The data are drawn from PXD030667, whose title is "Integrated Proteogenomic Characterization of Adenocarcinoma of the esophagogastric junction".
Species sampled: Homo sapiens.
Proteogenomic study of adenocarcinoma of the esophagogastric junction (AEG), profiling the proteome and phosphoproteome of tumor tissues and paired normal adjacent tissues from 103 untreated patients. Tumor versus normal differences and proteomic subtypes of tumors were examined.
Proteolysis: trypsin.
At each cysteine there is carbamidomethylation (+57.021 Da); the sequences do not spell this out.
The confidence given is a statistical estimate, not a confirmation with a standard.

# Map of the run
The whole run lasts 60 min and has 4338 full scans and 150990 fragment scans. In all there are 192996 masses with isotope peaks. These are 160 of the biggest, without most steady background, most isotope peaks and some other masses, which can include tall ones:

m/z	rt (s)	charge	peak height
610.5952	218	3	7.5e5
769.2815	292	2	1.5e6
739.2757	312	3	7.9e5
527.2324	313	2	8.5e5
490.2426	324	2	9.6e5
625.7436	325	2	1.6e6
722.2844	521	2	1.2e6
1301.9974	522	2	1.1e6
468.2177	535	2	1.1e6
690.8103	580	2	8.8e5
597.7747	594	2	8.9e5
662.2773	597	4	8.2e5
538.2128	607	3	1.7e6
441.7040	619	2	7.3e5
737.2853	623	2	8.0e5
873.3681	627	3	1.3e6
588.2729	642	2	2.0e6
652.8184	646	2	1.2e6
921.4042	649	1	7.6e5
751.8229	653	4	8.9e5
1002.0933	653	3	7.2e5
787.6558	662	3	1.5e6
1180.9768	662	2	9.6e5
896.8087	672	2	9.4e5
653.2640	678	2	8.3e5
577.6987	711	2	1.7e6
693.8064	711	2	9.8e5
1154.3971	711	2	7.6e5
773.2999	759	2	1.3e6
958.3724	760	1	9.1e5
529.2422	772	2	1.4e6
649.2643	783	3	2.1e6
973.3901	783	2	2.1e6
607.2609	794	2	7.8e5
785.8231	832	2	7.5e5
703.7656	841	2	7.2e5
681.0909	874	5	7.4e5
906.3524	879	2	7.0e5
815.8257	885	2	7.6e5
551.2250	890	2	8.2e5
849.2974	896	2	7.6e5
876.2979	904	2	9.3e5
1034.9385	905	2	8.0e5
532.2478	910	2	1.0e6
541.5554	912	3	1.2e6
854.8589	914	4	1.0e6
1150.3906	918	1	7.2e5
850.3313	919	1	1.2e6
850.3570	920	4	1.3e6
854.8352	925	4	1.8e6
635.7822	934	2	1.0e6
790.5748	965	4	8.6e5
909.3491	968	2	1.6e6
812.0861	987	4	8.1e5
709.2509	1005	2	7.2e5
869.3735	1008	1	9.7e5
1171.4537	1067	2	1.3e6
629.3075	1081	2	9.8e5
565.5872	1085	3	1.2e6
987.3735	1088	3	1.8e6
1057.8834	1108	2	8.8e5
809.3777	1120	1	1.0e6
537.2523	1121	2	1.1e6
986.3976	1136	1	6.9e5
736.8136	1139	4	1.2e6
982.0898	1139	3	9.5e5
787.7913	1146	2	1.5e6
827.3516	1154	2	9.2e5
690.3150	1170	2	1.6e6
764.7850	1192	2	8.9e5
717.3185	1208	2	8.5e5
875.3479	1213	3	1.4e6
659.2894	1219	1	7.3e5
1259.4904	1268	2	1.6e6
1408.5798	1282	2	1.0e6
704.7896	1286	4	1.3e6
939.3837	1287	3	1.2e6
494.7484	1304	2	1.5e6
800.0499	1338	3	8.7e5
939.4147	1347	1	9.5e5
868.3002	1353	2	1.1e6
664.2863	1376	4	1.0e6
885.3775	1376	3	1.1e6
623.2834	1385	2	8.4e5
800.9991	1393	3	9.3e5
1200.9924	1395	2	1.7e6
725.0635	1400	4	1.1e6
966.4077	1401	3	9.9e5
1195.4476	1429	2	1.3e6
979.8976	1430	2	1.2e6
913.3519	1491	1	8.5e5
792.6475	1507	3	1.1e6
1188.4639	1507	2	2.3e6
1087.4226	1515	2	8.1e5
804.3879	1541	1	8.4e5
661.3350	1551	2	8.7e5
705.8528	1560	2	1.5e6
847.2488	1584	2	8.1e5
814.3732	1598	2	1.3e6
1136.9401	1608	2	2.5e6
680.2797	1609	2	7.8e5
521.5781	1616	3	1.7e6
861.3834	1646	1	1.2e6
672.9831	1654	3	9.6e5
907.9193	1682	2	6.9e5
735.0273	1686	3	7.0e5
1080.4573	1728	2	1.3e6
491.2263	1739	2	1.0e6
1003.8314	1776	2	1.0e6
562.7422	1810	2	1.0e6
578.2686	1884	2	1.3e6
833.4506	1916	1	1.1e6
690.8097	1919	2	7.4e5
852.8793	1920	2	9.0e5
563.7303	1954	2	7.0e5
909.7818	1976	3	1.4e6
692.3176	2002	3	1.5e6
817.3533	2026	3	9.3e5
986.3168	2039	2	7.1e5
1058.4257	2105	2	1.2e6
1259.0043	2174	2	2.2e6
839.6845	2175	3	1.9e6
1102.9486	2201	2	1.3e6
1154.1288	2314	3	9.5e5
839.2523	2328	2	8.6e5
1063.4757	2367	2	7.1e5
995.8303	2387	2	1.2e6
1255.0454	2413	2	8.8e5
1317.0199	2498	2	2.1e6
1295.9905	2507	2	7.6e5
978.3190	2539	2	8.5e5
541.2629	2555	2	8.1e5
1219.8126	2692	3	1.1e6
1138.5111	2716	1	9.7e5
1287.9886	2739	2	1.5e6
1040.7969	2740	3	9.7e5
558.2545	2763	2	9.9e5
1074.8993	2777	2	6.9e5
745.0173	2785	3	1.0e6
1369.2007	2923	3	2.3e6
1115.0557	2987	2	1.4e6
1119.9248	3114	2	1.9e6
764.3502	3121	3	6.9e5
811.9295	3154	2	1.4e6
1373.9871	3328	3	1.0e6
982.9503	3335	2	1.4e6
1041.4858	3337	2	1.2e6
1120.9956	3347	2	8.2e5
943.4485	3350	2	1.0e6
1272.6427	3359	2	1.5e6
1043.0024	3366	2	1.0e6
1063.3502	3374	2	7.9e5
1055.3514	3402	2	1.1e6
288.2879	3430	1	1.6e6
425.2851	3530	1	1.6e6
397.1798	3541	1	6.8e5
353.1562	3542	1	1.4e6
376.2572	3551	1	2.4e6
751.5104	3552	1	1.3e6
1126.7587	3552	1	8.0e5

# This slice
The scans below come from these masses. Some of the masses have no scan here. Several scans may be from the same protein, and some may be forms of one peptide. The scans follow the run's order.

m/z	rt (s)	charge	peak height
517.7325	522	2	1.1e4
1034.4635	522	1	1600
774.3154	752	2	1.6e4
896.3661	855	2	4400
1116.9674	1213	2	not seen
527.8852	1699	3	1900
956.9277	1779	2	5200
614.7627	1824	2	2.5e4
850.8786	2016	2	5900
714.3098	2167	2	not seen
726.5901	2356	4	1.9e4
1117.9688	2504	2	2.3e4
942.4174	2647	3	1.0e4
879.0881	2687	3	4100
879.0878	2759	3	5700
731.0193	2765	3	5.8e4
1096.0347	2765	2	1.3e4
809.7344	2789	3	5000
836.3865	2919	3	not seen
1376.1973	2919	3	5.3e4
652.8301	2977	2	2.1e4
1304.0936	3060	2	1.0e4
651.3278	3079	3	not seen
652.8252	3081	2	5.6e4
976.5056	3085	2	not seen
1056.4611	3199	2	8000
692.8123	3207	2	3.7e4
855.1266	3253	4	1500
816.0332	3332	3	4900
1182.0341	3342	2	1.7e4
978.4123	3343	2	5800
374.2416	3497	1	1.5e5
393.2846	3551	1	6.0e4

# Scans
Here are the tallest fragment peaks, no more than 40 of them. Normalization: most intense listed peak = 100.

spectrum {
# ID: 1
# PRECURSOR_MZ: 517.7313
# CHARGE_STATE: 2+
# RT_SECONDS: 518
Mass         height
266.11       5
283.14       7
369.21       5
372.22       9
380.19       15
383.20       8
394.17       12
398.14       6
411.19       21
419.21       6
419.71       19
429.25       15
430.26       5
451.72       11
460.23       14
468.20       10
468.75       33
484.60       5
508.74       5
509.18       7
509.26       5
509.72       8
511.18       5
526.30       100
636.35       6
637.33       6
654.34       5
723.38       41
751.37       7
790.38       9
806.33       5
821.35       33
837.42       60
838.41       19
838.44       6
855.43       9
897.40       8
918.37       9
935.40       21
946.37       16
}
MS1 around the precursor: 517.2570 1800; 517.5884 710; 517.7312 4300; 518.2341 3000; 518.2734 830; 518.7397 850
Sequence: VNS[+79.9663]QPGPQK
Chance of being right: 0.99
Could also be: none
Source protein: Ubiquitin-associated and SH3 domain-containing protein B (UBASH3B, Q8TF42)
Fragment ions: 283.14 = b3-H3PO4 | 372.22 = y3 | 380.19 = int QPGP | 411.19 = b4-H3PO4 | 419.21 = y8-H3PO4(2+) | 429.25 = y4 | 468.20 = y8(2+) | 468.75 = prec-H3PO4(2+) | 509.18 = b4 | 509.26 = y5-NH3 | 526.30 = y5 | 637.33 = y6-NH3 | 723.38 = y7-H3PO4 | 790.38 = b8-H3PO4 | 821.35 = y7 | 837.42 = y8-H3PO4 | 918.37 = y8-NH3 | 935.40 = y8

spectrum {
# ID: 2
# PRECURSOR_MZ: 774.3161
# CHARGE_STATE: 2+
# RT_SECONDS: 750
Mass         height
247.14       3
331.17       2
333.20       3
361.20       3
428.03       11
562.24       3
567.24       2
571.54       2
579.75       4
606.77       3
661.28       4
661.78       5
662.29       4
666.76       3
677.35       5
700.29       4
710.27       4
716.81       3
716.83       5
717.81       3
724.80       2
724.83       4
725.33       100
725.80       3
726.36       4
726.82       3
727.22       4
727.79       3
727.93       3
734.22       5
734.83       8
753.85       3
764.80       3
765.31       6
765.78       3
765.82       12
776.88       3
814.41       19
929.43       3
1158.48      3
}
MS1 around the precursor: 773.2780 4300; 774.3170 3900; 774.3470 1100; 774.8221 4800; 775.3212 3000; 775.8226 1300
Sequence: KYS[+79.9663]CDHNTSLSR
Chance of being right: 0.90
Could also be: none
Source protein: Microtubule-actin cross-linking factor 1, isoforms 1/2/3/4/5 (MACF1, Q9UPN3)
Fragment ions: 579.75 = y10-H3PO4(2+) | 661.28 = y11-H3PO4(2+) | 661.78 = y11-H3PO4(2+) isotope | 677.35 = y6 | 710.27 = y11(2+) | 725.33 = prec-H3PO4(2+) | 734.22 = b5 | 765.31 = prec-H2O(2+) | 814.41 = y7 | 929.43 = y8 | 1158.48 = y10-H3PO4

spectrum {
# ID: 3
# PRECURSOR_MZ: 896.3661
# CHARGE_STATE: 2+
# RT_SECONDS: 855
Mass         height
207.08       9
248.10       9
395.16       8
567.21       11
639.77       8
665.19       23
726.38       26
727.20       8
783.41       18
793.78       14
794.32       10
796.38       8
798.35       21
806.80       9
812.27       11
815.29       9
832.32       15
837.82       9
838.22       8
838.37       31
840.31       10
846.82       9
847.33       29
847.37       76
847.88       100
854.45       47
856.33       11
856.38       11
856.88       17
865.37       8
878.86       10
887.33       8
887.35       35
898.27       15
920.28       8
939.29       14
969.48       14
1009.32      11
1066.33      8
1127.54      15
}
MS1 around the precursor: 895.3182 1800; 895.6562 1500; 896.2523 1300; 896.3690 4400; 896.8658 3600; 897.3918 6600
Sequence: HS[+79.9663]STGDSADAGPPAAGSAR
Chance of being right: 0.65
Could also be: HSS[+79.9663]TGDSADAGPPAAGSAR, probability 0.15; HSST[+79.9663]GDSADAGPPAAGSAR, probability 0.10
The fragments leave the site open.
Source protein: Capping protein-inhibiting regulator of actin dynamics (CRACD, Q6ZU35)
Fragment ions under the best match: 395.16 = b4-H3PO4 | 567.21 = b6-H3PO4 | 665.19 = b6 | 726.38 = y8 | 783.41 = y9 | 840.31 = b9-H3PO4 | 847.37 = prec-H3PO4(2+) | 847.88 = prec-H3PO4(2+) isotope | 854.45 = y10 | 887.35 = prec-H2O(2+) | 920.28 = b9-H2O | 969.48 = y11 | 1009.32 = b10 | 1066.33 = b11 | 1127.54 = y13

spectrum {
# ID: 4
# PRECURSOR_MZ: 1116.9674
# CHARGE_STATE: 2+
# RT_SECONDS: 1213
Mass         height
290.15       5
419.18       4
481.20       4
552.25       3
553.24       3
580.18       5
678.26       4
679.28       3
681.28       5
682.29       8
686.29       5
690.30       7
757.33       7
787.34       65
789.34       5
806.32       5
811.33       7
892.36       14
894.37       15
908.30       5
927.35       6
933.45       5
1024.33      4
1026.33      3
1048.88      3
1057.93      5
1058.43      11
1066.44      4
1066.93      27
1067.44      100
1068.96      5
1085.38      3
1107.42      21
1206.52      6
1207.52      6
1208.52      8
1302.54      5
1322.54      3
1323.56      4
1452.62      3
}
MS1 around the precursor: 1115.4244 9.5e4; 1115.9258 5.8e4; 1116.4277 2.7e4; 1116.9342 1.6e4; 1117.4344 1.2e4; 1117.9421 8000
Sequence: LQEEGEASSTTS[+79.9663]PTEETTQK
Chance of being right: 0.45
Could also be: LQEEGEASSTT[+79.9663]SPTEETTQK, probability 0.05; another sequence or form, probability 0.50
The fragments leave the site open.
Source protein: Androgen receptor (AR, P10275), if the peptide is right
Fragment ions under the best match: 686.29 = b6 | 757.33 = b7 | 933.45 = y8 | 1302.54 = y11

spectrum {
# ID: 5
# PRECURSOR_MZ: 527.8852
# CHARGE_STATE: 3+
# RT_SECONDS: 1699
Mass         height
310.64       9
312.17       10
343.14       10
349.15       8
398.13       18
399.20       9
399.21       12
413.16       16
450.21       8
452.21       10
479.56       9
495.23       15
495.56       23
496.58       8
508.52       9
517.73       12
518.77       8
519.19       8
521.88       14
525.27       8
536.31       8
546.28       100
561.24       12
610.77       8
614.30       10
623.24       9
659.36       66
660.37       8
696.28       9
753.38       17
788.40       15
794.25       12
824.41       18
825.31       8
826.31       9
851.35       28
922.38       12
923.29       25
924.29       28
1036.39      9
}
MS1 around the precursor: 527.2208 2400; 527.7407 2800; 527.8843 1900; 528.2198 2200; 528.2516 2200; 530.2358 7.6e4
Sequence: HKDS[+79.9663]MDELFSHR
Chance of being right: 0.99
Could also be: none
Source protein: Microtubule-actin cross-linking factor 1, isoforms 1/2/3/4/5 (MACF1, Q9UPN3)
Fragment ions: 312.17 = y2 | 399.21 = y3 | 413.16 = b7-H3PO4(2+) | 450.21 = b4-H3PO4 | 452.21 = y7(2+) | 495.23 = prec-H3PO4(3+) | 495.56 = prec-H3PO4(3+) isotope | 517.73 = y8(2+) | 521.88 = prec-H2O(3+) | 546.28 = y4 | 659.36 = y5 | 696.28 = b6-H3PO4 | 788.40 = y6 | 794.25 = b6 | 825.31 = b7-H3PO4 | 826.31 = b7-H3PO4 isotope | 923.29 = b7 | 924.29 = b7 isotope | 1036.39 = b8

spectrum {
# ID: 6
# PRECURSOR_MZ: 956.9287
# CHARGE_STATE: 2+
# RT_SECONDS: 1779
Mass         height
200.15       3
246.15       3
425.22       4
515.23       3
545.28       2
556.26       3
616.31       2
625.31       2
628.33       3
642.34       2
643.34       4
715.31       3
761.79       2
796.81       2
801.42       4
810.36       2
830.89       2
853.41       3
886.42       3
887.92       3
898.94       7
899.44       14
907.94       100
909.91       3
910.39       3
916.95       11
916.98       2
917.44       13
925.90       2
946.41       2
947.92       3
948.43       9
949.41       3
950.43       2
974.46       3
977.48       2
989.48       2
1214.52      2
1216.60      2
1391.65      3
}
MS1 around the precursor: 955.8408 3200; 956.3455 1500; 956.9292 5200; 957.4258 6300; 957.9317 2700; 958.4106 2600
Sequence: RAS[+79.9663]QSSLESSTGPPCIR
Chance of being right: 0.55
Could also be: RASQS[+79.9663]SLESSTGPPCIR, probability 0.15; RASQSS[+79.9663]LESSTGPPCIR, probability 0.15
The fragments leave the site open.
Source protein: Regulating synaptic membrane exocytosis protein 1 (RIMS1, Q86UR5)
Fragment ions under the best match: 200.15 = a2 | 425.22 = b4-H3PO4 | 545.28 = y4 | 625.31 = y5-NH3 | 642.34 = y5 | 810.36 = b7 | 907.94 = prec-H3PO4(2+) | 947.92 = prec-H2O(2+) | 948.43 = prec-NH3(2+) | 974.46 = y9 | 1214.52 = b11 | 1216.60 = y11

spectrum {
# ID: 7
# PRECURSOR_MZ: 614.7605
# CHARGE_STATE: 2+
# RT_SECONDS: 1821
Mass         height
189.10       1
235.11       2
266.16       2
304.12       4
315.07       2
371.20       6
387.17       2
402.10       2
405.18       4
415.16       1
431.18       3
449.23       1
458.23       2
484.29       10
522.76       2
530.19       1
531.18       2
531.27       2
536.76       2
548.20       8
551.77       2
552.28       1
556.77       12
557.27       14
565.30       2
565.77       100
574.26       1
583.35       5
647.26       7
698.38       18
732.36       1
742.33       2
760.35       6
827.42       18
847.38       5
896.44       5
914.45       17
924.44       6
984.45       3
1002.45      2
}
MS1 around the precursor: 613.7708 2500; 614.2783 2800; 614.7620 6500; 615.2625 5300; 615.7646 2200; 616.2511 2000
Sequence: S[+79.9663]FSEDVISHK
Chance of being right: 0.99
Could also be: none
Source protein: Microtubule-actin cross-linking factor 1, isoforms 1/2/3/4/5 (MACF1, Q9UPN3) (or a close relative)
Fragment ions: 235.11 = int FS | 266.16 = y2-H2O | 304.12 = b3-H3PO4 | 371.20 = y3 | 402.10 = b3 | 431.18 = int SEDV | 484.29 = y4 | 531.27 = y9(2+) | 548.20 = b5-H3PO4 | 565.77 = prec-H3PO4(2+) | 583.35 = y5 | 647.26 = b6-H3PO4 | 698.38 = y6 | 760.35 = b7-H3PO4 | 827.42 = y7 | 847.38 = b8-H3PO4 | 896.44 = y8-H2O | 914.45 = y8

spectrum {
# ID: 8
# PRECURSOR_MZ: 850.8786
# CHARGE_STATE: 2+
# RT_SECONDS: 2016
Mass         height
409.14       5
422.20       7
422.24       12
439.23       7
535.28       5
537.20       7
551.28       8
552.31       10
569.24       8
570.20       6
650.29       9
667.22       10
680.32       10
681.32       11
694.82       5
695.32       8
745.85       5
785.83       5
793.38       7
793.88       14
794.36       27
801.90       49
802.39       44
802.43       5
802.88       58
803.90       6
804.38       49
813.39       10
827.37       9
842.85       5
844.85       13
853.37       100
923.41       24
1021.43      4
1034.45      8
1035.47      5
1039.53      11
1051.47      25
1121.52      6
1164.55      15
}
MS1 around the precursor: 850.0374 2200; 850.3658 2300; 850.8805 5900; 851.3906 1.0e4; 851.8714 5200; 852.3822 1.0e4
Sequence: LQS[+79.9663]QLQENEEFQK
Chance of being right: 0.99
Could also be: none
Source protein: Microtubule-actin cross-linking factor 1, isoforms 1/2/3/4/5 (MACF1, Q9UPN3)
Fragment ions: 409.14 = b3 | 422.24 = y3 | 439.23 = b4-H3PO4 | 537.20 = b4 | 551.28 = y4 | 552.31 = b5-H3PO4 | 650.29 = b5 | 680.32 = y5 | 681.32 = y11-H3PO4(2+) | 785.83 = y12-NH3(2+) | 794.36 = y6 | 801.90 = prec-H3PO4(2+) | 923.41 = y7 | 1021.43 = b8 | 1034.45 = y8-NH3 | 1051.47 = y8 | 1164.55 = y9

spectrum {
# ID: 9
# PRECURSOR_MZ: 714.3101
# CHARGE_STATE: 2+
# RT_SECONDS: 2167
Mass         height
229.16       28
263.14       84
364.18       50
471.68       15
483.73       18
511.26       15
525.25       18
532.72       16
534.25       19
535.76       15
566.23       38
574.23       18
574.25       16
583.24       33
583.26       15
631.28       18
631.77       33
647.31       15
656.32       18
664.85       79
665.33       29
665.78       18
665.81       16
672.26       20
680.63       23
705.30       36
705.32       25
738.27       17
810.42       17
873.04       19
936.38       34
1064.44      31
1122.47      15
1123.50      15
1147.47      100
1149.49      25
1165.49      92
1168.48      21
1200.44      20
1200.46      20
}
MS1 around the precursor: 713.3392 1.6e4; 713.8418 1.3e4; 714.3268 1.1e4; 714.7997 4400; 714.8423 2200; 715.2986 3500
Sequence: LRES[+79.9663]PGSEQTPF
Chance of being right: 0.70
Could also be: another sequence or form, probability 0.30
Source protein: Microtubule-actin cross-linking factor 1, isoforms 1/2/3/4/5 (MACF1, Q9UPN3), if the peptide is right
Fragment ions: 263.14 = y2 | 364.18 = y3 | 483.73 = b9-H3PO4(2+) | 532.72 = b9(2+) | 566.23 = b4 | 574.25 = b10-H2O(2+) | 583.24 = b10(2+) | 631.77 = b11(2+) | 665.33 = prec-H3PO4(2+) | 705.30 = prec-H2O(2+) | 936.38 = b8 | 1064.44 = b9 | 1147.47 = b10-H2O | 1165.49 = b10

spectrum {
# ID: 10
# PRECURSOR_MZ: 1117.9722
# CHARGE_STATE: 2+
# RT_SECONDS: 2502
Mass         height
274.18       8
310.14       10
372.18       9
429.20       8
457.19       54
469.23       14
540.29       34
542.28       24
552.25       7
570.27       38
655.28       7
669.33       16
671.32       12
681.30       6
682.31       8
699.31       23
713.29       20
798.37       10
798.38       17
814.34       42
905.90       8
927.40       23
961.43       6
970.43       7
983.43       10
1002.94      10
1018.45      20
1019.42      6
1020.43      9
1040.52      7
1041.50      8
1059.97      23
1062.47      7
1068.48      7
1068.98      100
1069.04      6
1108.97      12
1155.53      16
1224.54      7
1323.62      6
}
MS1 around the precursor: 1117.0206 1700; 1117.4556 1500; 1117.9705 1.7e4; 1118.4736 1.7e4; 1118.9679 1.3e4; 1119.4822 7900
Sequence: TPEELEDVS[+79.9663]DLEEEHEVR
Chance of being right: 0.99
Could also be: none
Source protein: Catenin alpha-3 (CTNNA3, Q9UI47)
Fragment ions: 274.18 = y2 | 310.14 = b3-H2O | 372.18 = int EEL | 429.20 = a4 | 457.19 = b4 | 469.23 = int PEEL | 540.29 = y4 | 542.28 = a5 | 570.27 = b5 | 669.33 = y5 | 671.32 = a6 | 681.30 = b6-H2O | 699.31 = b6 | 713.29 = int PEELED | 798.38 = y6 | 814.34 = b7 | 927.40 = y7 | 1018.45 = y17-H3PO4(2+) | 1040.52 = y8 | 1068.98 = prec-H3PO4(2+) | 1108.97 = prec-H2O(2+) | 1155.53 = y9 | 1224.54 = y10-H3PO4 | 1323.62 = y11-H3PO4

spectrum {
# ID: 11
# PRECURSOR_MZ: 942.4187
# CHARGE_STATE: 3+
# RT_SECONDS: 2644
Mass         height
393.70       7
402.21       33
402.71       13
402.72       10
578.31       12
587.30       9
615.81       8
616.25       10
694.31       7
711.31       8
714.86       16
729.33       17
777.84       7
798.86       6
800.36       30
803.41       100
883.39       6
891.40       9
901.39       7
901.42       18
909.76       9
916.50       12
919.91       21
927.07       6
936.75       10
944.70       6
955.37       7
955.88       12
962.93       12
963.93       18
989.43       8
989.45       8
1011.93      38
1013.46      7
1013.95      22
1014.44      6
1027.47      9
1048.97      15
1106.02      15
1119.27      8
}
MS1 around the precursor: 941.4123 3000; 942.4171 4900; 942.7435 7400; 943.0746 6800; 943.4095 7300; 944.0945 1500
Sequence: EVEEELATSGGQS[+79.9663]PTGEQIPQFQQR
Chance of being right: 0.80
Could also be: EVEEELATS[+79.9663]GGQSPTGEQIPQFQQR, probability 0.10
The fragments leave the site open.
Source protein: Microtubule-actin cross-linking factor 1, isoforms 1/2/3/4/5 (MACF1, Q9UPN3)
Fragment ions under the best match: 393.70 = y6-NH3(2+) | 402.21 = y6(2+) | 578.31 = y4 | 587.30 = y9(2+) | 615.81 = y10(2+) | 616.25 = b5 | 711.31 = b6-H2O | 714.86 = y12(2+) | 729.33 = b6 | 800.36 = b7 | 803.41 = y6 | 883.39 = b8-H2O | 901.42 = b8 | 909.76 = prec-H3PO4(3+) | 916.50 = y7 | 936.75 = prec-NH3(3+) | 962.93 = y17(2+) | 1013.46 = y18(2+) | 1027.47 = b10-H2O | 1048.97 = y19(2+)

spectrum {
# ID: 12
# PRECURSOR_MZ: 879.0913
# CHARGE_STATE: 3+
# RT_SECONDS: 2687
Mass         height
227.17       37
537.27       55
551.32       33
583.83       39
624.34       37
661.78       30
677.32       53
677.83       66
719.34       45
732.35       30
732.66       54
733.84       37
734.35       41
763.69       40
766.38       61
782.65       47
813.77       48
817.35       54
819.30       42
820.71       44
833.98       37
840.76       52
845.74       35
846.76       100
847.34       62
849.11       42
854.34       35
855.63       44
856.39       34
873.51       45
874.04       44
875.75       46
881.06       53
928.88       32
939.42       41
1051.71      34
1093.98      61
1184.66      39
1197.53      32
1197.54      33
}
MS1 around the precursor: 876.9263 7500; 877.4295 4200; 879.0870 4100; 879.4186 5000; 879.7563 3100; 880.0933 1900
Sequence: KIPIPETPPQT[+79.9663]PPQVLDS[+79.9663]PHQR
Chance of being right: 0.50
Could also be: KIPIPET[+79.9663]PPQTPPQVLDS[+79.9663]PHQR, probability 0.05; another sequence or form, probability 0.45
The fragments leave the site open.
Source protein: Connector enhancer of kinase suppressor of ras 1 (CNKSR1, Q969H4), if the peptide is right
Fragment ions under the best match: 551.32 = b10(2+) | 677.32 = y11(2+) | 677.83 = y11(2+) isotope | 819.30 = y6 | 1184.66 = b11-H3PO4 | 1197.54 = y20(2+)

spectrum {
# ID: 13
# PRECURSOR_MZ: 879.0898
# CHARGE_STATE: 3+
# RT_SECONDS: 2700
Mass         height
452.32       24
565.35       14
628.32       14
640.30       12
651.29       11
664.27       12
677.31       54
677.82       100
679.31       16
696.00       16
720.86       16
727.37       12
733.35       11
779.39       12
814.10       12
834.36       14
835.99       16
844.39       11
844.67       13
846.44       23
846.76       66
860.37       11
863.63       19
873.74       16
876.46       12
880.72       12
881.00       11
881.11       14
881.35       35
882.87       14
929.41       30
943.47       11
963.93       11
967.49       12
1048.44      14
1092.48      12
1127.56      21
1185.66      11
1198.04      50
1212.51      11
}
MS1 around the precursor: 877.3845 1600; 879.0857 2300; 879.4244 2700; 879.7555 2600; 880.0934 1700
Sequence: KIPIPETPPQT[+79.9663]PPQVLDS[+79.9663]PHQR
Chance of being right: 0.30
Could also be: KIPIPET[+79.9663]PPQTPPQVLDS[+79.9663]PHQR, probability 0.30; another sequence or form, probability 0.40
The fragments leave the site open.
Source protein: Connector enhancer of kinase suppressor of ras 1 (CNKSR1, Q969H4), if the peptide is right
Fragment ions under the best match: 452.32 = b4 | 677.31 = y11(2+) | 846.44 = prec-H3PO4(3+) | 846.76 = prec-H3PO4(3+) isotope | 1092.48 = y18(2+)

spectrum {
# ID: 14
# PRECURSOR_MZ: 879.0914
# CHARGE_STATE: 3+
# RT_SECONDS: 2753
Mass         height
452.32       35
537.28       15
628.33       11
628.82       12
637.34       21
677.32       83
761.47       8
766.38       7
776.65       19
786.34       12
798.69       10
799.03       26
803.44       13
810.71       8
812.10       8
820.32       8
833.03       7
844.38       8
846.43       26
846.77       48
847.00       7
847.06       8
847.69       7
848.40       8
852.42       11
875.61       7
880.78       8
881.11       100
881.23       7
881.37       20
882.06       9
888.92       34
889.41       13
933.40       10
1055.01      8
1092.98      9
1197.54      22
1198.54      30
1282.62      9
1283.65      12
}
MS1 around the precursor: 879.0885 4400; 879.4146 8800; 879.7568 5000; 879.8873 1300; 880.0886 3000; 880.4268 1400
Sequence: KIPIPET[+79.9663]PPQTPPQVLDS[+79.9663]PHQR
Chance of being right: 0.85
Could also be: another sequence or form, probability 0.15
Source protein: Connector enhancer of kinase suppressor of ras 1 (CNKSR1, Q969H4)
Fragment ions: 452.32 = b4 | 537.28 = y4 | 628.33 = y11-H3PO4(2+) | 677.32 = y11(2+) | 803.44 = b15-H3PO4(2+) | 846.43 = prec-H3PO4(3+) | 846.77 = prec-H3PO4(3+) isotope | 888.92 = y15(2+) | 1197.54 = y20(2+) | 1282.62 = b11

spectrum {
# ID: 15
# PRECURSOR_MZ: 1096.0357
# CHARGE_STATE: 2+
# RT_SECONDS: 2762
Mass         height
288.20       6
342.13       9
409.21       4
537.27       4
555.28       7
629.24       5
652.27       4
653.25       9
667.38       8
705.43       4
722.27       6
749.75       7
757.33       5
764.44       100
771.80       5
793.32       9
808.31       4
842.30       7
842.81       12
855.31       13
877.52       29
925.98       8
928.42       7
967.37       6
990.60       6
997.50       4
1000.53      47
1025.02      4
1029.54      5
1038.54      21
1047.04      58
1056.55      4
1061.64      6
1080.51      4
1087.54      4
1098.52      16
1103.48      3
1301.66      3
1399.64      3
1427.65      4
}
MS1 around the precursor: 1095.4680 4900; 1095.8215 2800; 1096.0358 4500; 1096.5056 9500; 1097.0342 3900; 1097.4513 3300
Sequence: KDS[+79.9663]LESDSSTAIIPHELIR
Chance of being right: 0.85
Could also be: KDSLES[+79.9663]DSSTAIIPHELIR, probability 0.05
The fragments leave the site open.
Source protein: Suppressor of fused homolog (SUFU, Q9UMX1)
Fragment ions under the best match: 288.20 = y2 | 555.28 = b5-H3PO4 | 653.25 = b5 | 667.38 = y5 | 722.27 = b6-H2O | 757.33 = b7-H3PO4 | 764.44 = y6 | 855.31 = b7 | 877.52 = y7 | 990.60 = y8 | 1047.04 = prec-H3PO4(2+) | 1061.64 = y9 | 1103.48 = b11-H3PO4

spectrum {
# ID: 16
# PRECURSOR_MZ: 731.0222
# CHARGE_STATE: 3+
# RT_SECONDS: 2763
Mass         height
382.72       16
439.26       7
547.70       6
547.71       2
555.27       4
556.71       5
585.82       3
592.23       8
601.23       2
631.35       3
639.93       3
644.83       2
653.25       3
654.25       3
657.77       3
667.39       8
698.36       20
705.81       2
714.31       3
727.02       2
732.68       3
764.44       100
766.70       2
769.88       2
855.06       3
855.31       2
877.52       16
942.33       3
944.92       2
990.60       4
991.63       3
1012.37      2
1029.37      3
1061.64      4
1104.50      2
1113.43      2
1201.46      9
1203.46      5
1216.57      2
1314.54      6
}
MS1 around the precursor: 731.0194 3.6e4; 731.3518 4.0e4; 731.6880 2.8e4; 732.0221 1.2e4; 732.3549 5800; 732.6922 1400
Same neutral mass as scan 15, at another charge and at about the same time. Shared peaks include scan 15's b5, b7, y5, y6, y7, y8 and y9.
Sequence: KDS[+79.9663]LESDSSTAIIPHELIR
Chance of being right: 0.95
Could also be: none
Source protein: Suppressor of fused homolog (SUFU, Q9UMX1)
Fragment ions: 382.72 = y6(2+) | 439.26 = y7(2+) | 555.27 = b5-H3PO4 | 556.71 = b10-H2O(2+) | 592.23 = b11-H2O(2+) | 601.23 = b11(2+) | 653.25 = b5 | 657.77 = b12(2+) | 667.39 = y5 | 698.36 = prec-H3PO4(3+) | 705.81 = b13-NH3(2+) | 714.31 = b13(2+) | 764.44 = y6 | 855.31 = b7 | 877.52 = y7 | 942.33 = b8 | 990.60 = y8 | 1029.37 = b9 | 1061.64 = y9 | 1201.46 = b11 | 1216.57 = b12-H3PO4 | 1314.54 = b12

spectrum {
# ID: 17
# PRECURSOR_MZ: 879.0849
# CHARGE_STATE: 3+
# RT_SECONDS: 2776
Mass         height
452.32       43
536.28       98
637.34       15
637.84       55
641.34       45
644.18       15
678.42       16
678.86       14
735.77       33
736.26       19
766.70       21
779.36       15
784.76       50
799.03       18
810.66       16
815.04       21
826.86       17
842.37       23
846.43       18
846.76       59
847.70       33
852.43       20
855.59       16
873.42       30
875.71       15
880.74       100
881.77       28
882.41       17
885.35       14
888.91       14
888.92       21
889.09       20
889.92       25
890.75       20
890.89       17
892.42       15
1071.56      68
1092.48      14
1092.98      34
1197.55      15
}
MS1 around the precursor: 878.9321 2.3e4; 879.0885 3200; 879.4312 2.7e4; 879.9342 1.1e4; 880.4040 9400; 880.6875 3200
The same precursor as scan 14 and at about the same time. A modification may sit on another residue here, which would move the fragments between the two sites. Recurring here: that scan's b4, y15(2+) and y20(2+).
Sequence: KIPIPET[+79.9663]PPQT[+79.9663]PPQVLDSPHQR
Chance of being right: 0.90
Could also be: none
Source protein: Connector enhancer of kinase suppressor of ras 1 (CNKSR1, Q969H4)
Fragment ions: 452.32 = b4 | 637.34 = y11(2+) | 678.42 = b6 | 678.86 = y12-H3PO4(2+) | 846.43 = prec-H3PO4(3+) | 852.43 = y7 | 873.42 = prec-NH3(3+) | 888.92 = y15(2+) | 892.42 = b15(2+) | 1092.48 = y18(2+) | 1092.98 = y18(2+) isotope | 1197.55 = y20(2+)

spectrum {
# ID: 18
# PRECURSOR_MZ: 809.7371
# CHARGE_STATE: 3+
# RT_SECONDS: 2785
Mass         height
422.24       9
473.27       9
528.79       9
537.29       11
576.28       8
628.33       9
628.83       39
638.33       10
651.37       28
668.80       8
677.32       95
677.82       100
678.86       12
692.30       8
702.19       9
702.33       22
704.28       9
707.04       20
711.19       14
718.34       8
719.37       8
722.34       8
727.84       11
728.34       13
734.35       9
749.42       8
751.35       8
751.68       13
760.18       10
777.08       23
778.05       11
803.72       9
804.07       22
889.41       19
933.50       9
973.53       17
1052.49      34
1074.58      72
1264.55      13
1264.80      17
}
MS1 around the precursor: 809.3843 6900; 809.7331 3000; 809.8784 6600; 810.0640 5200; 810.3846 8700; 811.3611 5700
Compared with scan 14, this peptide measures about 208.06 Da lighter. The peaks in common include scan 14's y4 and y11(2+). Moved by the same mass: scan 14's b11 to 1074.58 (b10 here).
Sequence: IPIPETPPQTPPQVLDS[+79.9663]PHQR
Chance of being right: 0.90
Could also be: none
Source protein: Connector enhancer of kinase suppressor of ras 1 (CNKSR1, Q969H4)
Fragment ions: 422.24 = int PPQV | 537.29 = y4 | 628.33 = y11-H3PO4(2+) | 651.37 = b6 | 668.80 = y11-NH3(2+) | 677.32 = y11(2+) | 677.82 = y11(2+) isotope | 678.86 = y12-H3PO4(2+) | 704.28 = y5 | 727.84 = y12(2+) | 728.34 = y12(2+) isotope | 777.08 = prec-H3PO4(3+) | 803.72 = prec-H2O(3+) | 804.07 = prec-NH3(3+) | 933.50 = y8-H3PO4 | 973.53 = b9 | 1052.49 = y18(2+) | 1074.58 = b10

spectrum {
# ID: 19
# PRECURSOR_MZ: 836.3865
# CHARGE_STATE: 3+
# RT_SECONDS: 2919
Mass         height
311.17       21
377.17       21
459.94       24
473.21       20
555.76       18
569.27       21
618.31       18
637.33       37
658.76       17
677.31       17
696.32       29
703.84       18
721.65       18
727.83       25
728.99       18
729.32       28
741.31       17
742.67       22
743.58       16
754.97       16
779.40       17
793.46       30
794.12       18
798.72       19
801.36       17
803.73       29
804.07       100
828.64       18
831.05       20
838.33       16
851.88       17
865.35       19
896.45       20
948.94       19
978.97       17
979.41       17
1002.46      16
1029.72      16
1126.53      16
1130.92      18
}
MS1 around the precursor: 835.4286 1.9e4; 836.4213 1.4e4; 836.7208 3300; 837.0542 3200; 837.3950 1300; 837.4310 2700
Sequence: IPIPET[+79.9663]PPQTPPQVLDS[+79.9663]PHQR
Chance of being right: 0.25
Could also be: IPIPETPPQT[+79.9663]PPQVLDS[+79.9663]PHQR, probability 0.20; IPIPET[+79.9663]PPQT[+79.9663]PPQVLDSPHQR, probability 0.10; another sequence or form, probability 0.45
The fragments leave the site open.
Source protein: Connector enhancer of kinase suppressor of ras 1 (CNKSR1, Q969H4), if the peptide is right
Fragment ions under the best match: 677.31 = y11(2+) | 727.83 = y12(2+) | 803.73 = prec-H3PO4(3+) | 979.41 = y16(2+)

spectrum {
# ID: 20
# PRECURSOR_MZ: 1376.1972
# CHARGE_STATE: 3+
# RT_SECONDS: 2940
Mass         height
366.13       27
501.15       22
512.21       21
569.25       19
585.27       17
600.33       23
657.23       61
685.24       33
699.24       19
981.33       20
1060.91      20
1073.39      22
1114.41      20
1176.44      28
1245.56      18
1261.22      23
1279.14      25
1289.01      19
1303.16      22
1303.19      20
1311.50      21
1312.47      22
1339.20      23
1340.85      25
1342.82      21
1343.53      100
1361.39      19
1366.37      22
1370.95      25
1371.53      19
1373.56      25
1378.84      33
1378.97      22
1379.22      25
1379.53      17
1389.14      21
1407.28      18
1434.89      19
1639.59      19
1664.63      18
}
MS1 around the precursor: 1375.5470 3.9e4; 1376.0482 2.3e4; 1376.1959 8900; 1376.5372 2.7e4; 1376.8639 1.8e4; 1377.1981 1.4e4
Sequence: unidentified

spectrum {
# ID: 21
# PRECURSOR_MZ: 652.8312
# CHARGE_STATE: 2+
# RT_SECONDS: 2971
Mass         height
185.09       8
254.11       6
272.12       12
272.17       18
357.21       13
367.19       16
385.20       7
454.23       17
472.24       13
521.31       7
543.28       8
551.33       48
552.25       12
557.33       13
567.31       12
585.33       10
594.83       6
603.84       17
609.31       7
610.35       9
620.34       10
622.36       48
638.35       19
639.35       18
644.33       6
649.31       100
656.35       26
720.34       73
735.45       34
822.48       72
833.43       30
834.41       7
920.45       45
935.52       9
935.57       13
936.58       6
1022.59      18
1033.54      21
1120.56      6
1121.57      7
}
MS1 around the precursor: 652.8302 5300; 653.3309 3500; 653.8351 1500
Sequence: SPSLSLAPLS[+79.9663]PR
Chance of being right: 0.99
Could also be: none
Source protein: Connector enhancer of kinase suppressor of ras 1 (CNKSR1, Q969H4)
Fragment ions: 185.09 = b2 | 254.11 = b3-H2O | 272.12 = b3 | 272.17 = y2 | 357.21 = a4 | 367.19 = b4-H2O | 385.20 = b4 | 454.23 = b5-H2O | 472.24 = b5 | 551.33 = y5-H3PO4 | 552.25 = y4 | 557.33 = a6 | 567.31 = b6-H2O | 585.33 = b6 | 603.84 = prec-H3PO4(2+) | 609.31 = y11(2+) | 622.36 = y6-H3PO4 | 638.35 = b7-H2O | 644.33 = prec-NH3(2+) | 649.31 = y5 | 656.35 = b7 | 720.34 = y6 | 735.45 = y7-H3PO4 | 822.48 = y8-H3PO4 | 833.43 = y7 | 920.45 = y8 | 935.52 = b10-H3PO4 | 935.57 = y9-H3PO4 | 1022.59 = y10-H3PO4 | 1033.54 = y9 | 1120.56 = y10 | 1121.57 = y10 isotope

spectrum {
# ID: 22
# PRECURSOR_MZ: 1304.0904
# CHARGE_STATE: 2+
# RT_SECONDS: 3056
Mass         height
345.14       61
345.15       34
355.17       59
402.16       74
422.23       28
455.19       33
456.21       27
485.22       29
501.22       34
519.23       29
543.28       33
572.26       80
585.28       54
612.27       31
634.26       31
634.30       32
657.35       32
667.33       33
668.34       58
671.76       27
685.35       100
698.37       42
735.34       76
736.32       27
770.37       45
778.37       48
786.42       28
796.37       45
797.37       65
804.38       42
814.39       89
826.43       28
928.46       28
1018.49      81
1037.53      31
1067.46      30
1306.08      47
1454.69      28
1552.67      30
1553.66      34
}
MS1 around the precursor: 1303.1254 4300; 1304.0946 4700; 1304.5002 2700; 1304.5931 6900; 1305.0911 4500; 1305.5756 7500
Sequence: TQDGVALEIQPLNS[+79.9663]QEGIDNEEK
Chance of being right: 0.99
Could also be: none
Source protein: Plasma membrane calcium-transporting ATPase 4 (ATP2B4, P23634)
Fragment ions: 345.14 = b3 | 402.16 = b4 | 501.22 = b5 | 519.23 = y4 | 572.26 = b6 | 634.26 = y5 | 657.35 = a7 | 667.33 = b7-H2O | 668.34 = b7-NH3 | 671.76 = y11(2+) | 685.35 = b7 | 796.37 = b8-H2O | 797.37 = b8-NH3 | 804.38 = y7 | 814.39 = b8 | 1037.53 = b10-H2O | 1454.69 = y13-H3PO4 | 1552.67 = y13 | 1553.66 = y13 isotope

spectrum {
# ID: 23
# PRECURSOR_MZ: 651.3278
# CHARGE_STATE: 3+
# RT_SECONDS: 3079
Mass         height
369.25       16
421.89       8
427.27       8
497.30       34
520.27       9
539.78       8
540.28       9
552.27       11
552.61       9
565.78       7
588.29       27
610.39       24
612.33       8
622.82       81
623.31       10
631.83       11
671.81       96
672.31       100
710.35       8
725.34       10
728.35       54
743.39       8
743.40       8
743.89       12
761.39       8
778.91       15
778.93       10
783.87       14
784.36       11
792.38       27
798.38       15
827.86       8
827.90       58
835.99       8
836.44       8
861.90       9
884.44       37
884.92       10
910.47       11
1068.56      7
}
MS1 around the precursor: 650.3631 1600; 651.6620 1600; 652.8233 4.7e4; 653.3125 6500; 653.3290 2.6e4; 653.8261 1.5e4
Sequence: ALIAQLPS[+79.9663]PAIDHEQLR
Chance of being right: 0.90
Could also be: none
Source protein: Microtubule-actin cross-linking factor 1, isoforms 1/2/3/4/5 (MACF1, Q9UPN3)
Fragment ions: 369.25 = b4 | 497.30 = b5 | 539.78 = y9(2+) | 540.28 = y9(2+) isotope | 552.27 = y14(3+) | 610.39 = b6 | 622.82 = y11-H3PO4(2+) | 671.81 = y11(2+) | 672.31 = y11(2+) isotope | 728.35 = y12(2+) | 743.40 = y13-H3PO4(2+) | 778.91 = y14-H3PO4(2+) | 783.87 = y13-NH3(2+) | 792.38 = y13(2+) | 827.90 = y14(2+) | 884.44 = y15(2+) | 910.47 = y7

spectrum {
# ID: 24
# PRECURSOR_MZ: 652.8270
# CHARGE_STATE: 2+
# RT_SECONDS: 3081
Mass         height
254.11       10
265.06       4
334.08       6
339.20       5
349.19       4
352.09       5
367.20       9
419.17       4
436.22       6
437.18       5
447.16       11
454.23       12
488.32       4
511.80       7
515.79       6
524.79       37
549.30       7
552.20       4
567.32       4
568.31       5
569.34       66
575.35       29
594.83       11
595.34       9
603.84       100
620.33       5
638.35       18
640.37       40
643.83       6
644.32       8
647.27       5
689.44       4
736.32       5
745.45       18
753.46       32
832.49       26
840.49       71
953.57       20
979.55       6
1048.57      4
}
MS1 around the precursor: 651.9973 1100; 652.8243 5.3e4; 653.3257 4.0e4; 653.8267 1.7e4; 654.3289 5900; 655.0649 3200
Sequence: S[+79.9663]PSLSLAPLSPR
Chance of being right: 0.80
Could also be: SPS[+79.9663]LSLAPLSPR, probability 0.20
The fragments leave the site open.
Source protein: Connector enhancer of kinase suppressor of ras 1 (CNKSR1, Q969H4)
Fragment ions under the best match: 254.11 = b3-H3PO4 | 265.06 = b2 | 334.08 = b3-H2O | 352.09 = b3 | 367.20 = b4-H3PO4 | 447.16 = b4-H2O | 454.23 = b5-H3PO4 | 511.80 = y10-H2O(2+) | 552.20 = b5 | 567.32 = b6-H3PO4 | 569.34 = y5 | 603.84 = prec-H3PO4(2+) | 638.35 = b7-H3PO4 | 640.37 = y6 | 643.83 = prec-H2O(2+) | 644.32 = prec-NH3(2+) | 647.27 = b6-H2O | 736.32 = b7 | 753.46 = y7 | 840.49 = y8 | 953.57 = y9

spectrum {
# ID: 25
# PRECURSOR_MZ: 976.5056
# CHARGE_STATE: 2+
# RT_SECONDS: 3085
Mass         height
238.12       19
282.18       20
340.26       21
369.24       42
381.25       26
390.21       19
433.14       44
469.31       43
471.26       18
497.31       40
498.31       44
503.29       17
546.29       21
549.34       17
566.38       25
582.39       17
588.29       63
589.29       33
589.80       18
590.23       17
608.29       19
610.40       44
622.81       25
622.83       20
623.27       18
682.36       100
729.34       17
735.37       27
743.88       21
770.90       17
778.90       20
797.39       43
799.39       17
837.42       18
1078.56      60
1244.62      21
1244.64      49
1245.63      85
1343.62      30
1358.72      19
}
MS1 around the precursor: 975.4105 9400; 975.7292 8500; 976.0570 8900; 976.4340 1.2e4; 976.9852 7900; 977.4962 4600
The same neutral mass as scan 23, at another charge and at about the same time. The peaks in common include scan 23's b4, b5 and b6.
Sequence: ALIAQLPS[+79.9663]PAIDHEQLR
Chance of being right: 0.99
Could also be: none
Source protein: Microtubule-actin cross-linking factor 1, isoforms 1/2/3/4/5 (MACF1, Q9UPN3)
Fragment ions: 282.18 = int PAI | 369.24 = b4 | 469.31 = a5 | 497.31 = b5 | 610.40 = b6 | 622.83 = y11-H3PO4(2+) | 623.27 = y10(2+) | 682.36 = y5 | 778.90 = y14-H3PO4(2+) | 797.39 = y6 | 1078.56 = y9 | 1244.64 = y11-H3PO4

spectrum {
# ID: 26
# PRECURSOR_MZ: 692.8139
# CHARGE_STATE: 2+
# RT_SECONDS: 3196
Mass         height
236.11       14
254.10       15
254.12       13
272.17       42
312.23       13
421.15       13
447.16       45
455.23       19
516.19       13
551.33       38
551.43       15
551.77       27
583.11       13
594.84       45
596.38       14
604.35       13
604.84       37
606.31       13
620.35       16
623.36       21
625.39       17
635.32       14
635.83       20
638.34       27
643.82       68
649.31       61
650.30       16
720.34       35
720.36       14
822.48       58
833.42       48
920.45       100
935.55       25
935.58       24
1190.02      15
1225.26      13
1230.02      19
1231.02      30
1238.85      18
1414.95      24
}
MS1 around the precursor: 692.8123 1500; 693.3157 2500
Relative to scan 21, this peptide measures about 79.97 Da heavier. Recurring here: scan 21's y2, y5, y6, y7 and y8.
Sequence: S[+79.9663]PSLSLAPLS[+79.9663]PR
Chance of being right: 0.90
Could also be: SPS[+79.9663]LSLAPLS[+79.9663]PR, probability 0.05
The fragments leave the site open.
Source protein: Connector enhancer of kinase suppressor of ras 1 (CNKSR1, Q969H4)
Fragment ions under the best match: 272.17 = y2 | 421.15 = y3-H2O | 447.16 = b4-H2O | 551.33 = y5-H3PO4 | 551.77 = y10-H2O(2+) | 638.34 = b7-H3PO4 | 643.82 = prec-H3PO4(2+) | 649.31 = y5 | 720.34 = y6 | 822.48 = y8-H3PO4 | 833.42 = y7 | 920.45 = y8 | 935.58 = y9-H3PO4

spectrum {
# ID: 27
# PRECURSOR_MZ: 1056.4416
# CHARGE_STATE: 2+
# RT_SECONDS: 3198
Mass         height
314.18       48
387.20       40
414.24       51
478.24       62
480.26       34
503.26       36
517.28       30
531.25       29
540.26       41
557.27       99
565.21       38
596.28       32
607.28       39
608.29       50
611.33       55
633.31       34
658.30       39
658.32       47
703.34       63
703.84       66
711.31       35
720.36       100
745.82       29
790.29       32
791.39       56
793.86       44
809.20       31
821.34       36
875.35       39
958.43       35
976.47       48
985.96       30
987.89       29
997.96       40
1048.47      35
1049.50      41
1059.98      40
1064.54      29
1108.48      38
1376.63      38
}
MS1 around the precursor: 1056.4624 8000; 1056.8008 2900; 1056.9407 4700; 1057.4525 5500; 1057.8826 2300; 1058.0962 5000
Sequence: TSFGSLTDS[+79.9663]SEEALEGM[+15.9949]VR
Chance of being right: 0.35
Could also be: TSFGSLTDSS[+79.9663]EEALEGM[+15.9949]VR, probability 0.35; TSFGSLT[+79.9663]DSSEEALEGM[+15.9949]VR, probability 0.15; another sequence or form, probability 0.15
The fragments leave the site open.
Source protein: Connector enhancer of kinase suppressor of ras 1 (CNKSR1, Q969H4)
Fragment ions under the best match: 414.24 = y4-CH4SO | 478.24 = y4 | 607.28 = y5 | 703.34 = y6-NH3 | 711.31 = y13-H3PO4(2+) | 720.36 = y6 | 791.39 = y7 | 1049.50 = y9

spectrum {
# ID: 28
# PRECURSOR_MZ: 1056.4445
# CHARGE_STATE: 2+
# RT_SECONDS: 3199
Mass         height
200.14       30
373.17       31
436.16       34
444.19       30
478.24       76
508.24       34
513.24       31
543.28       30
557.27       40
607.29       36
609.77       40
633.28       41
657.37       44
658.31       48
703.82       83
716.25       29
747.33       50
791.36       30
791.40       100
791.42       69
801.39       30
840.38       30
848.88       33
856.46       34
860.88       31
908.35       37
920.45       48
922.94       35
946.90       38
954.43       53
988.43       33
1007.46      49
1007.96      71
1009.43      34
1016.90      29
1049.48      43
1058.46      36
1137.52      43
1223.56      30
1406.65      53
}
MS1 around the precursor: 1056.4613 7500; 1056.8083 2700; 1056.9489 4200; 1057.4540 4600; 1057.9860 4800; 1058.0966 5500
Sequence: T[+79.9663]SFGSLTDSSEEALEGM[+15.9949]VR
Chance of being right: 0.30
Could also be: TSFGS[+79.9663]LTDSSEEALEGM[+15.9949]VR, probability 0.20; TSFGSLT[+79.9663]DSSEEALEGM[+15.9949]VR, probability 0.20; TS[+79.9663]FGSLTDSSEEALEGM[+15.9949]VR, probability 0.20
The fragments leave the site open.
Source protein: Connector enhancer of kinase suppressor of ras 1 (CNKSR1, Q969H4)
Fragment ions under the best match: 478.24 = y4 | 607.29 = y5 | 791.36 = b8-H3PO4 | 791.40 = y7 | 840.38 = y16-NH3(2+) | 848.88 = y16(2+) | 920.45 = y8 | 1007.46 = prec-H3PO4(2+) | 1007.96 = prec-H3PO4(2+) isotope | 1049.48 = y9 | 1223.56 = y11

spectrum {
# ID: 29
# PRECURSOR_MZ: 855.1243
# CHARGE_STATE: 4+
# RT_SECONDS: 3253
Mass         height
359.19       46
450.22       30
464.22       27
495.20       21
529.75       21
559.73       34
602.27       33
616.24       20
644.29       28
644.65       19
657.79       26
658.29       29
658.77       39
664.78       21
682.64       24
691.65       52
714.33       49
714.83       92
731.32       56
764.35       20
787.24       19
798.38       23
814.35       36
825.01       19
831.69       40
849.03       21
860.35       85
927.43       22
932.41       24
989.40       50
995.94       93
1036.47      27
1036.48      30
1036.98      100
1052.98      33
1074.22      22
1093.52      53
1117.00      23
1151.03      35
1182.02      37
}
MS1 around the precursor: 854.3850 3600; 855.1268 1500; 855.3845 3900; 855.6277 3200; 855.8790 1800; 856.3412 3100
Sequence: MTHPEFAIEEELPRT[+79.9663]PLLDEEEEENPDK
Chance of being right: 0.90
Could also be: none
Source protein: Plasma membrane calcium-transporting ATPase 4 (ATP2B4, P23634)
Fragment ions: 359.19 = y3 | 464.22 = b8(2+) | 495.20 = y8(2+) | 559.73 = y9(2+) | 602.27 = y5 | 657.79 = b11(2+) | 658.29 = b11(2+) isotope | 664.78 = y11-H2O(2+) | 714.33 = b12(2+) | 731.32 = y6 | 814.35 = b7 | 860.35 = y7 | 927.43 = b8 | 989.40 = y8 | 995.94 = y16(2+) | 1036.48 = b17(2+) | 1117.00 = y18(2+)

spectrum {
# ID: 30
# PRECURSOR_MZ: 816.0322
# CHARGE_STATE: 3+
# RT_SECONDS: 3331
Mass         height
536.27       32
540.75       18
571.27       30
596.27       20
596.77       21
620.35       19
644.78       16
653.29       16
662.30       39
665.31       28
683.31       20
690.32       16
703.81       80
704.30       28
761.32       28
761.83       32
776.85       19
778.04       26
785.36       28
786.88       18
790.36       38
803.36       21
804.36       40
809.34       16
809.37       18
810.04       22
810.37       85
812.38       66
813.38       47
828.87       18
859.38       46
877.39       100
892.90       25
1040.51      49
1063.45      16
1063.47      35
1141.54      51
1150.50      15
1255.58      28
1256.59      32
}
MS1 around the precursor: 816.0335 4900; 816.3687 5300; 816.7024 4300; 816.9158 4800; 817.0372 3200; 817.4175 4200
Sequence: RGS[+79.9663]LPAGASWQNTDLFEM[+15.9949]IEK
Chance of being right: 0.99
Could also be: none
Source protein: Isoform 3 of Rap1 GTPase-activating protein 1 (RAP1GAP, P47736-3)
Fragment ions: 536.27 = y4 | 571.27 = y9(2+) | 596.27 = b11(2+) | 596.77 = b11(2+) isotope | 644.78 = b12-NH3(2+) | 653.29 = b12(2+) | 662.30 = b6 | 665.31 = y5 | 683.31 = y11-H2O(2+) | 703.81 = b13(2+) | 761.32 = b14(2+) | 761.83 = b14(2+) isotope | 776.85 = y12-NH3(2+) | 785.36 = y12(2+) | 790.36 = b8 | 809.34 = b15-NH3(2+) | 810.04 = prec-H2O(3+) | 810.37 = prec-NH3(3+) | 812.38 = y6 | 828.87 = y13(2+) | 859.38 = b9-H2O | 877.39 = b9 | 892.90 = y15(2+) | 1063.47 = b10 | 1141.54 = y9 | 1150.50 = b20(2+) | 1255.58 = y10 | 1256.59 = y10 isotope

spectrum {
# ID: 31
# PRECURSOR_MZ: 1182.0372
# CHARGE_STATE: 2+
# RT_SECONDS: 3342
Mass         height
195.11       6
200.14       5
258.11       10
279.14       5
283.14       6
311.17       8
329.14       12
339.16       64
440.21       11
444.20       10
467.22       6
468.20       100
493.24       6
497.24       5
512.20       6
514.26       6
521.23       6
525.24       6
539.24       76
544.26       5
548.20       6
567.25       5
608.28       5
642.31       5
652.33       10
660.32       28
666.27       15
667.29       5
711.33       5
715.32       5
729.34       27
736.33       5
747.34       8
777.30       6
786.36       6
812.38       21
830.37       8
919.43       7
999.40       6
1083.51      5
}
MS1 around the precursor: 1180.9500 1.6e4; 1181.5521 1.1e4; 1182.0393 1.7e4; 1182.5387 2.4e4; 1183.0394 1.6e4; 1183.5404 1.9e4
Sequence: [-17.0265]-QVQEAIAGISNAAQATS[+79.9663]PTDEAK
Chance of being right: 0.80
Could also be: another sequence or form, probability 0.20
Source protein: Catenin alpha-2 (CTNNA2, P26232), if the peptide is right
Fragment ions: 258.11 = int QE | 311.17 = a3 | 329.14 = int QEA | 339.16 = b3 | 440.21 = a4 | 444.20 = y4-H2O | 468.20 = b4 | 521.23 = b5-H2O | 539.24 = b5 | 642.31 = y6-H2O | 652.33 = b6 | 660.32 = y6 | 729.34 = y7-H3PO4 | 830.37 = y8-H3PO4 | 999.40 = y9

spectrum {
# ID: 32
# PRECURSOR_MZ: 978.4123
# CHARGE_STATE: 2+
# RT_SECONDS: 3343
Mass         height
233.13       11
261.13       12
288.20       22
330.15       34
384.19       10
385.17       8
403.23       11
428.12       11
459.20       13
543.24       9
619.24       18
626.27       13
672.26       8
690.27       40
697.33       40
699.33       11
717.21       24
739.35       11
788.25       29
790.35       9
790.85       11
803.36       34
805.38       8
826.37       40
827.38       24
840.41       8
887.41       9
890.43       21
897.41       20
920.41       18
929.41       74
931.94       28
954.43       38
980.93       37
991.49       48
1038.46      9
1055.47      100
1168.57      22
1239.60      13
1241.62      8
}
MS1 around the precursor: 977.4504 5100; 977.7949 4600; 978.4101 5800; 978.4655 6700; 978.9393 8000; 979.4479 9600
Sequence: M[+15.9949]LS[+79.9663]SSDAITQEFM[+15.9949]DLR
Chance of being right: 0.80
Could also be: M[+15.9949]LSSS[+79.9663]DAITQEFM[+15.9949]DLR, probability 0.10; M[+15.9949]LSS[+79.9663]SDAITQEFM[+15.9949]DLR, probability 0.05
The fragments leave the site open.
Source protein: Microtubule-actin cross-linking factor 1, isoforms 1/2/3/4/5 (MACF1, Q9UPN3)
Fragment ions under the best match: 233.13 = a2 | 261.13 = b2 | 288.20 = y2 | 330.15 = b3-H3PO4 | 403.23 = y3 | 428.12 = b3 | 619.24 = b6-H3PO4 | 690.27 = b7-H3PO4 | 697.33 = y5 | 717.21 = b6 | 788.25 = b7 | 803.36 = b8-H3PO4 | 826.37 = y6 | 890.43 = y7-CH4SO | 929.41 = prec-H3PO4(2+) | 954.43 = y7 | 1038.46 = y8-NH3 | 1055.47 = y8 | 1168.57 = y9 | 1239.60 = y10

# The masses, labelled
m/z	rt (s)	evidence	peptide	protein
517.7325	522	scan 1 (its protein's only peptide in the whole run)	VNS[+79.9663]QPGPQK	UBASH3B (rests on one peptide)
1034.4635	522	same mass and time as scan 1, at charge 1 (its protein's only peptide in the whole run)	VNS[+79.9663]QPGPQK	UBASH3B (rests on one peptide)
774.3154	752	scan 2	KYS[+79.9663]CDHNTSLSR	MACF1
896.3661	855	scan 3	HS[+79.9663]STGDSADAGPPAAGSAR (site uncertain)	CRACD
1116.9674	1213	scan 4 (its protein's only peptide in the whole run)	LQEEGEASSTTS[+79.9663]PTEETTQK (only a guess)	AR, if the peptide is right (rests on one peptide)
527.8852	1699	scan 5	HKDS[+79.9663]MDELFSHR	MACF1
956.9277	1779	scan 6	RAS[+79.9663]QSSLESSTGPPCIR (site uncertain)	RIMS1
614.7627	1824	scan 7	S[+79.9663]FSEDVISHK	MACF1 (or a close relative)
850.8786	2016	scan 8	LQS[+79.9663]QLQENEEFQK	MACF1
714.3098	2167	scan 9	LRES[+79.9663]PGSEQTPF (uncertain)	MACF1, if the peptide is right
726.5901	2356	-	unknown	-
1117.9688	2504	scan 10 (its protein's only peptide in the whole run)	TPEELEDVS[+79.9663]DLEEEHEVR	CTNNA3 (rests on one peptide)
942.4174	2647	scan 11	EVEEELATSGGQS[+79.9663]PTGEQIPQFQQR (site uncertain)	MACF1
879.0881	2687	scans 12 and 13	KIPIPETPPQT[+79.9663]PPQVLDS[+79.9663]PHQR (uncertain)	CNKSR1, if the peptide is right
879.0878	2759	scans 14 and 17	KIPIPET[+79.9663]PPQT[+79.9663]PPQVLDSPHQR	CNKSR1
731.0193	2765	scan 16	KDS[+79.9663]LESDSSTAIIPHELIR	SUFU
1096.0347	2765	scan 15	KDS[+79.9663]LESDSSTAIIPHELIR (site uncertain)	SUFU
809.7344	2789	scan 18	IPIPETPPQTPPQVLDS[+79.9663]PHQR	CNKSR1
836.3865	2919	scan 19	IPIPET[+79.9663]PPQTPPQVLDS[+79.9663]PHQR (only a guess)	CNKSR1, if the peptide is right
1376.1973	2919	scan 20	unknown	-
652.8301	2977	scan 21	SPSLSLAPLS[+79.9663]PR	CNKSR1
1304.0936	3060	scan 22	TQDGVALEIQPLNS[+79.9663]QEGIDNEEK	ATP2B4
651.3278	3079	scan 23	ALIAQLPS[+79.9663]PAIDHEQLR	MACF1
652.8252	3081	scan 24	S[+79.9663]PSLSLAPLSPR (site uncertain)	CNKSR1
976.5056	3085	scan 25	ALIAQLPS[+79.9663]PAIDHEQLR	MACF1
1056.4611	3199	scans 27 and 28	TSFGSLTDS[+79.9663]SEEALEGM[+15.9949]VR (site uncertain)	CNKSR1
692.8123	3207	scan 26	S[+79.9663]PSLSLAPLS[+79.9663]PR (site uncertain)	CNKSR1
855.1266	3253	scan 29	MTHPEFAIEEELPRT[+79.9663]PLLDEEEEENPDK	ATP2B4
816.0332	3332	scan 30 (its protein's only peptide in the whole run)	RGS[+79.9663]LPAGASWQNTDLFEM[+15.9949]IEK	RAP1GAP (rests on one peptide)
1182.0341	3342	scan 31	[-17.0265]-QVQEAIAGISNAAQATS[+79.9663]PTDEAK (uncertain)	CTNNA2, if the peptide is right
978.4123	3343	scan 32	M[+15.9949]LS[+79.9663]SSDAITQEFM[+15.9949]DLR (site uncertain)	MACF1
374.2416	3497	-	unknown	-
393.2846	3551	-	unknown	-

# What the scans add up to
- Scans 2, 5, 7, 8, 11, 23, 25 and 32: 7 peptides of Microtubule-actin cross-linking factor 1, isoforms 1/2/3/4/5 (MACF1, Q9UPN3). These scans cover residues 812-823, 1374-1389, 3927-3936, 4834-4846, 5580-5604, 5724-5735 and 5801-5817 of its 7388 residues. 1 of the peptides could also come from a close relative. Scan 9 may belong here too.
- Scans 14, 17, 18, 21, 24, 26, 27 and 28: 4 peptides of Connector enhancer of kinase suppressor of ras 1 (CNKSR1, Q969H4). These scans cover residues 283-316 and 564-582 of its 720 residues. Scans 12, 13 and 19 may belong here too.
- Scans 22 and 29: 2 peptides of Plasma membrane calcium-transporting ATPase 4 (ATP2B4, P23634). These scans cover residues 315-337 and 1167-1194 of its 1241 residues.